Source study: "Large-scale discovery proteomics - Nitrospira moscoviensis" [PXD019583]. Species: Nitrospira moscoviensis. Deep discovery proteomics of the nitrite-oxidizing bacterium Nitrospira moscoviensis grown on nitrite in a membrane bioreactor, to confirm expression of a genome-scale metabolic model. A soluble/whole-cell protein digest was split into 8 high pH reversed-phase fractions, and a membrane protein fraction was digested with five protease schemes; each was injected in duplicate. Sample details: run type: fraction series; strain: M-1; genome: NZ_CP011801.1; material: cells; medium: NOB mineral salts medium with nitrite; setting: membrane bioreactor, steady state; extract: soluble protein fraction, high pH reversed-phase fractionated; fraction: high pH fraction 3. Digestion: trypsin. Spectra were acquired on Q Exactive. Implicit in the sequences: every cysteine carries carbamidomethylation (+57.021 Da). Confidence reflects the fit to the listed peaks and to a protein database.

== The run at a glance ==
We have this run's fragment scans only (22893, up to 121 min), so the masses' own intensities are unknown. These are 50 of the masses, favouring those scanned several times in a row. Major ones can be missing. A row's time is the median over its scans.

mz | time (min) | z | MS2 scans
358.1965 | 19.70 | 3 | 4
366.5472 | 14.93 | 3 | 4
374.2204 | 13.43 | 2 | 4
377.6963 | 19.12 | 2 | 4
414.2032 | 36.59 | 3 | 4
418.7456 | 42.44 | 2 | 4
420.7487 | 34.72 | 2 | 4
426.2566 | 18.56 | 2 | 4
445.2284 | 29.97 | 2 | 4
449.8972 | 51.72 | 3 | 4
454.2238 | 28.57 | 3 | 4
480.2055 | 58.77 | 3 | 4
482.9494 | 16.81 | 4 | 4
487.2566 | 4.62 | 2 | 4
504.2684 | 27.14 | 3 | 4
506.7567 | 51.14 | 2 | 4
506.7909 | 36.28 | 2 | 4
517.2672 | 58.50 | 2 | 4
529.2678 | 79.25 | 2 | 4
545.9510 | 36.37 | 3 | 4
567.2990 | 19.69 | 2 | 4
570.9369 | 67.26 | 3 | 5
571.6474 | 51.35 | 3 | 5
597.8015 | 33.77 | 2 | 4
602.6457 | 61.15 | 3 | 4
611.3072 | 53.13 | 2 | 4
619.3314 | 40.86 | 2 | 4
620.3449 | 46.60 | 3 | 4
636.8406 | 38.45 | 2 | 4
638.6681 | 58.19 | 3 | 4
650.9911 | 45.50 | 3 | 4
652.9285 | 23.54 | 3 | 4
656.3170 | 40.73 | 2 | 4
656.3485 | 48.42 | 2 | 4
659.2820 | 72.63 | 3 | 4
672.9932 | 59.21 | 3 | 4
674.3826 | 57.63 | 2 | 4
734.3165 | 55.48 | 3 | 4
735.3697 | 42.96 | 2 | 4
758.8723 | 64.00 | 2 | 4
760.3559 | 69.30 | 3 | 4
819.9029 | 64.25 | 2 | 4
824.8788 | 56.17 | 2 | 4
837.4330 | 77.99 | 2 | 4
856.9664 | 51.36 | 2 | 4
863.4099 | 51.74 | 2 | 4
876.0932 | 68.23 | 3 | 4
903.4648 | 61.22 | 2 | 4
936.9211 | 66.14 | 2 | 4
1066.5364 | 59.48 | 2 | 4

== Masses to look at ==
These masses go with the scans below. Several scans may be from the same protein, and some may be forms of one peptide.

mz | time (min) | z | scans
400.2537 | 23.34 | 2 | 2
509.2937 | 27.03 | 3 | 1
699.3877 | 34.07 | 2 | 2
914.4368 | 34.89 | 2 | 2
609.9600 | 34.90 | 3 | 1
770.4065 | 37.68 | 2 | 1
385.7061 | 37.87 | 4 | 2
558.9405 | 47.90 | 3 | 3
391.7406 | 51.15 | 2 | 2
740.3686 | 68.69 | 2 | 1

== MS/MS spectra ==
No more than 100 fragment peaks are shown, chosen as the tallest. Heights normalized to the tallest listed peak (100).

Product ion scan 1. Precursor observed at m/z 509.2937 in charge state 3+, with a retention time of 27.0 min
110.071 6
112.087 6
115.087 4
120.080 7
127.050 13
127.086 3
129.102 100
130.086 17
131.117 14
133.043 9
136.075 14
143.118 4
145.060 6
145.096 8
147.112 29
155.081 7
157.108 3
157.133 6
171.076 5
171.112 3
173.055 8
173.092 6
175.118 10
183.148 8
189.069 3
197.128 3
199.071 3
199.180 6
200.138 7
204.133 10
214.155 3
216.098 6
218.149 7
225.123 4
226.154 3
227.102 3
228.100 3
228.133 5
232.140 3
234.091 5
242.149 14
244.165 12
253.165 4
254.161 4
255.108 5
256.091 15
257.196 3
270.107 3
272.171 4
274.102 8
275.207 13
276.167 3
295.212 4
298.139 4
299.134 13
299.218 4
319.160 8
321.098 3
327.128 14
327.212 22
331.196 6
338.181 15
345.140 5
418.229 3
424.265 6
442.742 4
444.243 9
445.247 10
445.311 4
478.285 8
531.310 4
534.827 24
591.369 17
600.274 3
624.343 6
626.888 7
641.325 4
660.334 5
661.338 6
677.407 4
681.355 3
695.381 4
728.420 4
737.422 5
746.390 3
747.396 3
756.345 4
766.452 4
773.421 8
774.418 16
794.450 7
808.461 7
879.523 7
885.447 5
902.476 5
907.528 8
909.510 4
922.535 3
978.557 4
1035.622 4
Marked peaks: 112.087 imm R-NH3, 129.102 y1-H2O, 130.086 y1-NH3, 145.060 a2, 147.112 y1, 173.055 b2, 256.091 b3-H2O, 257.196 y2-H2O, 274.102 b3, 275.207 y2, 327.128 b4-H2O, 345.140 b4, 445.311 y4, 478.285 y9++, 534.827 y10++, 591.369 y11++, 626.888 y12++, 677.407 y13++, 728.420 y7
Match: GDTAILARPADAVKK, 99%
Source protein: Arsenate reductase (arsC, A0A0K2GC24)

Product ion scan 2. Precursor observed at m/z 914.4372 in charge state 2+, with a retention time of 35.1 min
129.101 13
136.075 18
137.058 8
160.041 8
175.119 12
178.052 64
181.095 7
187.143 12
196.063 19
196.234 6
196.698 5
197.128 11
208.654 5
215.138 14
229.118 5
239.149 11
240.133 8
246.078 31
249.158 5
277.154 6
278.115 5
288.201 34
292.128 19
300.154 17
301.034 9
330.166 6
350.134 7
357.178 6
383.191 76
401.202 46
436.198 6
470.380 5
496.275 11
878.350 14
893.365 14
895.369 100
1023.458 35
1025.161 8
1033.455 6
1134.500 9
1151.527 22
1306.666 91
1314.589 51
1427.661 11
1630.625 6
Marked peaks: 136.075 imm Y, 175.119 y1, 187.143 internal-IT-CO, 197.128 internal-IT-H2O, 215.138 internal-IT, 229.118 internal-DI, 249.158 internal-IY-CO, 277.154 internal-IY, 292.128 internal-YQ, 300.154 b3, 330.166 internal-DIT, 383.191 b4-H2O, 401.202 b4, 436.198 y3, 496.275 b5-H2O, 878.350 y7-NH3, 895.369 y7, 1023.458 y8, 1134.500 y9-NH3, 1151.527 y9, 1314.589 y10, 1427.661 y11
Match: ADITIYQKPTCTTCR, 99%
Source protein: Arsenate reductase (arsC, A0A0K2GC24)

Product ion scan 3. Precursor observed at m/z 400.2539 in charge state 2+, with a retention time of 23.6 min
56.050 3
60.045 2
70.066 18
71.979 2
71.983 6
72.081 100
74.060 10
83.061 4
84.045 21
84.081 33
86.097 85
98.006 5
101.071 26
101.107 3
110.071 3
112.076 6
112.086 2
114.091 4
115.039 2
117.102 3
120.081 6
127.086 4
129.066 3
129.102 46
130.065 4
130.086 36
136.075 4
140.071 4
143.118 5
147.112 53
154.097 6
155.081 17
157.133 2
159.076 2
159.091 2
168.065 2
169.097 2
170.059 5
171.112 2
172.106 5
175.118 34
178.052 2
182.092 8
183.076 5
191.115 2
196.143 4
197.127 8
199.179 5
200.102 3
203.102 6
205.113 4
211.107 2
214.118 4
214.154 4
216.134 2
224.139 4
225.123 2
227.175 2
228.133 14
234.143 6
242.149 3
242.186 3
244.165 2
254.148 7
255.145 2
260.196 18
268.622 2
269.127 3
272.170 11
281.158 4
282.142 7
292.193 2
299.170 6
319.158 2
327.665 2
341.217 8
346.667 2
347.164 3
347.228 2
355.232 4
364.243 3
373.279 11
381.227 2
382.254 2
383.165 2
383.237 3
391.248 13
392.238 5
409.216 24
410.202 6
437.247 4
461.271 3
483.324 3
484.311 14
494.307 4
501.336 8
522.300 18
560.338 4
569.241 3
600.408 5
Marked peaks: 72.081 imm V, 84.045 imm Q-NH3, 84.081 imm K-NH3, 86.097 imm L/I, 101.071 a1, 101.107 imm K, 129.102 y1-H2O, 130.086 y1-NH3, 143.118 internal-AV-CO, 147.112 y1, 171.112 internal-AV, 172.106 a2, 182.092 b2-H2O, 183.076 b2-NH3, 199.179 internal-LL-CO, 200.102 b2, 214.154 internal-QL-CO, 227.175 internal-LL, 228.133 internal-VQ, 242.149 internal-QL, 242.186 y2-H2O, 260.196 y2, 281.158 b3-H2O, 282.142 b3-NH3, 292.193 y5-NH3++, 299.170 b3, 341.217 internal-VQL, 355.232 internal-QLL, 373.279 y3, 391.248 precursor-H2O++, 409.216 b4-H2O, 410.202 b4-NH3, 483.324 y4-H2O, 484.311 y4-NH3, 501.336 y4, 522.300 b5-H2O, 600.408 y5
Match: QAVQLLK, 95%
Source protein: Arsenate reductase (arsC, A0A0K2GC24)

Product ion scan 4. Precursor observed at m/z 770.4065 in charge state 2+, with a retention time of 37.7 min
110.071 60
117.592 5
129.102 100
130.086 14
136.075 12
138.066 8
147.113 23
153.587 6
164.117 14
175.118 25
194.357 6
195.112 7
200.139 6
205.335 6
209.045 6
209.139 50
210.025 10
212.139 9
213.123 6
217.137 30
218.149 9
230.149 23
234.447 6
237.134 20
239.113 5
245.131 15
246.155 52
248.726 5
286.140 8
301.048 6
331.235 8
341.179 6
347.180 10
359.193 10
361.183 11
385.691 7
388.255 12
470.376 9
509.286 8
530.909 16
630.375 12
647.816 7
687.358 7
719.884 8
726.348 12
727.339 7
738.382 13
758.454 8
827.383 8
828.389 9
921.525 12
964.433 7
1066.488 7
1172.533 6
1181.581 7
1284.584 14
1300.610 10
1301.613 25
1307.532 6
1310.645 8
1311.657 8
Marked peaks: 129.102 y1-H2O, 130.086 y1-NH3, 136.075 imm Y, 147.113 y1, 200.139 y2-H2O, 212.139 b2-H2O, 213.123 b2-NH3, 218.149 y2, 230.149 b2, 331.235 y3, 341.179 b3-H2O, 359.193 b3, 388.255 y4, 630.375 y6, 719.884 y12++, 921.525 y8, 1310.645 y11, 1311.657 y11 M+1
Match: TKEEMYKELGLAK, 99%
Source protein: Arsenate reductase (arsC, A0A0K2GC24)

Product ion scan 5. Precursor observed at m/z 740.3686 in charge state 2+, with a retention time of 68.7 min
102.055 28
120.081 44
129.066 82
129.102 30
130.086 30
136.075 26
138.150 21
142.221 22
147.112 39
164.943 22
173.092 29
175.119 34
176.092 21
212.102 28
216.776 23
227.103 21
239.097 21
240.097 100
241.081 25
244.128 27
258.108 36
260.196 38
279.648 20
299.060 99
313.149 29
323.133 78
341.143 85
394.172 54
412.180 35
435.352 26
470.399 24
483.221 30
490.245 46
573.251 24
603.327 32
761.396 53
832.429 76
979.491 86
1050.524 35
Marked peaks: 102.055 a1, 120.081 imm F, 129.102 y1-H2O, 130.086 y1-NH3, 147.112 y1, 173.092 internal-TA, 240.097 b2-H2O, 241.081 b2-NH3, 244.128 internal-TAA, 258.108 b2, 260.196 y2, 341.143 b3-H2O, 412.180 b4-H2O, 483.221 b5-H2O, 490.245 y4, 603.327 y5, 761.396 y7, 832.429 y8, 979.491 y9, 1050.524 y10
Match: EQTAAFASAIDDLK, 99%
Source protein: M23ase beta-sheet core domain-containing protein (NITMOv2_4162, A0A0K2GIV0)

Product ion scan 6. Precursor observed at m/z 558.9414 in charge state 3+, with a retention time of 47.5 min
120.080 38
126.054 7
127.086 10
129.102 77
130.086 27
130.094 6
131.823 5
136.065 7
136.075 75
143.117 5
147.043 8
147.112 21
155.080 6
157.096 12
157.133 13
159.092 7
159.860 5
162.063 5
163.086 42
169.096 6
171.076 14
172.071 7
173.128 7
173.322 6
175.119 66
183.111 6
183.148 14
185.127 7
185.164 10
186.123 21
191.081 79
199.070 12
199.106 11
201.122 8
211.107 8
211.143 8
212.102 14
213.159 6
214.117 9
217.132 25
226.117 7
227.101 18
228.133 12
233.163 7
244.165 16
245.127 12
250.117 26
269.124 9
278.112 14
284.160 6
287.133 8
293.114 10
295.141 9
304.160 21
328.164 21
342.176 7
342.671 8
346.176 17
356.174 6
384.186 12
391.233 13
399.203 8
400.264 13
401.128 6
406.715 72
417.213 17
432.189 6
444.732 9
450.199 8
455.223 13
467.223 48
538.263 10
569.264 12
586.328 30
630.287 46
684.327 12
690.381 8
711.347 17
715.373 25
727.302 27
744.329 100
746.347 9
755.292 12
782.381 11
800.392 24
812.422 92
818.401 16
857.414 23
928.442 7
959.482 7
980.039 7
Marked peaks: 120.080 imm F, 136.075 imm Y, 175.119 y1, 199.070 b2-H2O, 287.133 y2-NH3, 304.160 y2, 328.164 internal-PFT-H2O, 346.176 internal-PFT, 384.186 b4-H2O, 417.213 internal-PFTA, 450.199 y3-NH3, 467.223 y3, 630.287 y4, 727.302 y5-NH3, 744.329 y5, 800.392 b8-H2O, 818.401 b8, 857.414 y6, 928.442 y7
Match: ESGKPFTAINYYER, 99%
Source protein: Arsenate reductase (arsC, A0A0K2GC24)

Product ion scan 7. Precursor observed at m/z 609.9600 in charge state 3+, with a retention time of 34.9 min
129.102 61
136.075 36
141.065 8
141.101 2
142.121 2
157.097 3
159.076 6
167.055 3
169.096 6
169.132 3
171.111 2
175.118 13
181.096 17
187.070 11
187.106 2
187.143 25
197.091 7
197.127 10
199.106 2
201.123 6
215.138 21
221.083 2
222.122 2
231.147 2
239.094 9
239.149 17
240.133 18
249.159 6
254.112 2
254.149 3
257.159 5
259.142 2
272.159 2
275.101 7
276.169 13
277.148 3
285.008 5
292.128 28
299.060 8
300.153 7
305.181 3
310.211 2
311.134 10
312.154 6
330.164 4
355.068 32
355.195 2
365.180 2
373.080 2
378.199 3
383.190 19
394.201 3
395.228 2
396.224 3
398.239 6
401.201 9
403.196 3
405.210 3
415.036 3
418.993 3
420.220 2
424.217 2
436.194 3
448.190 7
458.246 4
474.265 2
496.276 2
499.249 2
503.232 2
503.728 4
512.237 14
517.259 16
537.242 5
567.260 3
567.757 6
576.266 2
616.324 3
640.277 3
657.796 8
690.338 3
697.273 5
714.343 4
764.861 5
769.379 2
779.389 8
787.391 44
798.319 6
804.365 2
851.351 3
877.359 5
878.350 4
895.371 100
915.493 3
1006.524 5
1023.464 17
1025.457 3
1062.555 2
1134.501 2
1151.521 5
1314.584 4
Same neutral mass as scan 2, at another charge and at about the same time. The peaks in common include scan 2's b3, b4, y1, y3, y7, y8, y9 and y10.
Marked peaks: 136.075 imm Y, 159.076 a2, 171.111 internal-PT-CO, 175.118 y1, 181.096 internal-PT-H2O, 187.070 b2, 187.143 internal-IT-CO, 197.127 internal-IT-H2O, 199.106 internal-PT, 215.138 internal-IT, 257.159 internal-QK, 272.159 a3, 292.128 internal-YQ, 300.153 b3, 312.154 internal-DIT-H2O, 330.164 internal-DIT, 378.199 internal-TIY, 383.190 b4-H2O, 401.201 b4, 405.210 internal-IYQ, 420.220 internal-YQK, 436.194 y3, 448.190 y7++, 458.246 b8-H2O++, 496.276 b5-H2O, 503.232 y8-H2O++, 503.728 y8-NH3++, 512.237 y8++, 537.242 y4, 567.260 y9-H2O++, 567.757 y9-NH3++, 576.266 y9++, 657.796 y10++, 697.273 y5, 714.343 y11++, 764.861 y12++, 787.391 b7-H2O, 798.319 y6, 877.359 y7-H2O, 878.350 y7-NH3, 895.371 y7, 915.493 b8-H2O, 1023.464 y8, 1134.501 y9-NH3, 1151.521 y9, 1314.584 y10
Match: ADITIYQKPTCTTCR, 99%
Source protein: Arsenate reductase (arsC, A0A0K2GC24)

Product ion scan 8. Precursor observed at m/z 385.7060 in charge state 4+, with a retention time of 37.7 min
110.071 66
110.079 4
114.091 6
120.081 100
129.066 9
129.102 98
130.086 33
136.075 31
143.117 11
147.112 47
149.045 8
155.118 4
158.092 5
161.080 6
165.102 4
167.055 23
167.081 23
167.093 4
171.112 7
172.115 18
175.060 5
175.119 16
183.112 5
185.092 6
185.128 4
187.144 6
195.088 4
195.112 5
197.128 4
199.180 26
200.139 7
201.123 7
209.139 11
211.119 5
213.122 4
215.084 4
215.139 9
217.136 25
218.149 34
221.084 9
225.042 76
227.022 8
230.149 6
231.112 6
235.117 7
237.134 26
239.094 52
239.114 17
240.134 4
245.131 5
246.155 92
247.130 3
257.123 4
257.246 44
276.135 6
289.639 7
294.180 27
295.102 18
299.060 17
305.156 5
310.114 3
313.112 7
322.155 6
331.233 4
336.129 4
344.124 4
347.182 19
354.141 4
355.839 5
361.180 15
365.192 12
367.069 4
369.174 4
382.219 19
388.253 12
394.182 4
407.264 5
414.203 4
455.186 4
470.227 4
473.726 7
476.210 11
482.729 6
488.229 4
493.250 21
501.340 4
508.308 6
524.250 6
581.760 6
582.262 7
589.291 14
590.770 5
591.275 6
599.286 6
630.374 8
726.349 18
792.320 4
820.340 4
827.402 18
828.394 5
The same neutral mass as scan 4, in a different charge state and at about the same time. The peaks in common include that scan's b2, y1, y2, y3, y4 and y6.
Marked peaks: 129.102 y1-H2O, 130.086 y1-NH3, 136.075 imm Y, 147.112 y1, 200.139 y2-H2O, 201.123 y2-NH3, 213.122 b2-NH3, 218.149 y2, 230.149 b2, 331.233 y3, 388.253 y4, 470.227 b4-H2O, 488.229 b4, 501.340 y5, 630.374 y6
Match: TKEEMYKELGLAK, 90%
Source protein: Arsenate reductase (arsC, A0A0K2GC24)
Likely also present: MLIDTHTHLDDAR (4+), giving 175.119 y1, 245.131 b2, 246.155 y2, 361.180 y3, 476.210 y4, 589.291 y5, 726.349 y6, 827.402 y7

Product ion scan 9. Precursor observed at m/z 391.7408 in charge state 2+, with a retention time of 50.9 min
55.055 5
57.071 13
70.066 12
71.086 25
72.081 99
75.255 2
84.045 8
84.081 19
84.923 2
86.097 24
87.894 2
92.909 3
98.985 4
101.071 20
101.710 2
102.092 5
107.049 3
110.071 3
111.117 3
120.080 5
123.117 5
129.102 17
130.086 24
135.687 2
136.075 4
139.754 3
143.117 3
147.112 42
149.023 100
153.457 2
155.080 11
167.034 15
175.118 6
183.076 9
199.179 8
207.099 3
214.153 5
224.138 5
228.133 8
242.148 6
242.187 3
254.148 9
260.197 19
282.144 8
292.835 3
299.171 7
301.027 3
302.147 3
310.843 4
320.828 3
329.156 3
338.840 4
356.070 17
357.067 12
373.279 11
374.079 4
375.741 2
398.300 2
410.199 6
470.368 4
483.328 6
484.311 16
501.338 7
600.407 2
Compared with scan 3, this peptide measures about 17.03 Da lighter. The peaks in common include that scan's y1, y2, y3, y4 and y5. Shifted by that mass: that scan's b2 to 183.076, b3 to 282.144.
Marked peaks: 72.081 imm V, 84.045 a1, 84.081 imm K-NH3, 86.097 imm L/I, 101.071 imm Q, 129.102 y1-H2O, 130.086 y1-NH3, 147.112 y1, 155.080 a2, 183.076 b2, 214.153 internal-QL-CO, 228.133 internal-VQ, 242.148 internal-QL, 242.187 y2-H2O, 254.148 a3, 260.197 y2, 282.144 b3, 299.171 internal-AVQ, 373.279 y3, 410.199 b4, 483.328 y4-H2O, 484.311 y4-NH3, 501.338 y4, 600.407 y5
Match: [Gln->pyro-Glu]-QAVQLLK, 99%
Source protein: Arsenate reductase (arsC, A0A0K2GC24)

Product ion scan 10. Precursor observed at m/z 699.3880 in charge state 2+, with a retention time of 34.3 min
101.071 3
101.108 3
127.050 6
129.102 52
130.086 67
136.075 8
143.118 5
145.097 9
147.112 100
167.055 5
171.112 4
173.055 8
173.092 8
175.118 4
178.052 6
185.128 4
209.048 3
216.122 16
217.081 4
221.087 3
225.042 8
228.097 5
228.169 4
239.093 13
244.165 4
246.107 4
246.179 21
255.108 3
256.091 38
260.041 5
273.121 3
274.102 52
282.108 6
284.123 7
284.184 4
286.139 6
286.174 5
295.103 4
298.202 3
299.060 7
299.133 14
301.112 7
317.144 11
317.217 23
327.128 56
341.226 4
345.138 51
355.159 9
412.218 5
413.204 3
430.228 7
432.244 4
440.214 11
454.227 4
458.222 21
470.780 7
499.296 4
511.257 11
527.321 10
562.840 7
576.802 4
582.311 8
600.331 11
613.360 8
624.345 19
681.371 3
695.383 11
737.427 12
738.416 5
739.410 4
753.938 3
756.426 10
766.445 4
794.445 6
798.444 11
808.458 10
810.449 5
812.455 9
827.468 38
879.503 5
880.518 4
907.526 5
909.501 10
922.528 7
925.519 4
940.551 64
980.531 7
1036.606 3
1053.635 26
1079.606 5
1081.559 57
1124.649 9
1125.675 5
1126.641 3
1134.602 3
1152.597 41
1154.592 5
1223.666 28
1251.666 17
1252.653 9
Compared with scan 1, the neutral mass is about 128.10 Da lighter. The peaks in common include scan 1's b2, b3, b4 and y1. Shifted by that mass, divided by the ion's charge: that scan's y4 to 317.217 (y3 here), y7 to 600.331 (y6 here), y10++ to 470.780 (y9++ here), y11++ to 527.321 (y10++ here), y12++ to 562.840 (y11++ here).
Marked peaks: 101.108 imm K, 129.102 y1-H2O, 130.086 y1-NH3, 143.118 internal-AV-CO, 145.097 internal-TA-CO, 147.112 y1, 171.112 internal-AV, 173.055 b2, 173.092 internal-TA, 185.128 internal-AI, 217.081 internal-DT, 228.169 y2-H2O, 246.107 a3, 246.179 y2, 256.091 b3-H2O, 274.102 b3, 284.123 internal-PAD, 286.139 internal-DAV, 286.174 internal-TAI, 317.144 a4, 317.217 y3, 327.128 b4-H2O, 341.226 internal-LAR, 345.138 b4, 355.159 internal-PADA, 430.228 a5, 432.244 y4, 440.214 b5-H2O, 454.227 internal-PADAV, 458.222 b5, 470.780 y9++, 527.321 y10++, 562.840 y11++, 576.802 b12++, 600.331 y6, 613.360 y12++, 738.416 y7-H2O, 739.410 y7-NH3, 756.426 y7, 798.444 b8, 810.449 y8-NH3, 827.468 y8, 940.551 y9, 1036.606 y10-NH3, 1053.635 y10, 1081.559 b11, 1152.597 b12, 1223.666 a13, 1251.666 b13
Match: GDTAILARPADAVK, 99%
Source protein: Arsenate reductase (arsC, A0A0K2GC24)

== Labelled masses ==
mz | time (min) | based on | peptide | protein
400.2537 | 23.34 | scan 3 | QAVQLLK | arsC
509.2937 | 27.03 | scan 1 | GDTAILARPADAVKK | arsC
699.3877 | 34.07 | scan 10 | GDTAILARPADAVK | arsC
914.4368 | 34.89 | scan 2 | ADITIYQKPTCTTCR | arsC
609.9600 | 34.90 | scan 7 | ADITIYQKPTCTTCR | arsC
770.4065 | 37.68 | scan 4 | TKEEMYKELGLAK | arsC
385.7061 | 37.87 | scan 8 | TKEEMYKELGLAK | arsC
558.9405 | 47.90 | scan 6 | ESGKPFTAINYYER | arsC
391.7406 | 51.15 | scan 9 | [Gln->pyro-Glu]-QAVQLLK | arsC
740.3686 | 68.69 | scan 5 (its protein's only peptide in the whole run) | EQTAAFASAIDDLK | M23ase beta-sheet core domain-containing protein (A0A0K2GIV0) (rests on one peptide)

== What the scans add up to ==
- Scans 1, 2, 3, 4, 6, 7, 8, 9 and 10: 6 peptides of Arsenate reductase (arsC, A0A0K2GC24). These scans cover residues 2-37, 61-73 and 100-114 of its 116 residues.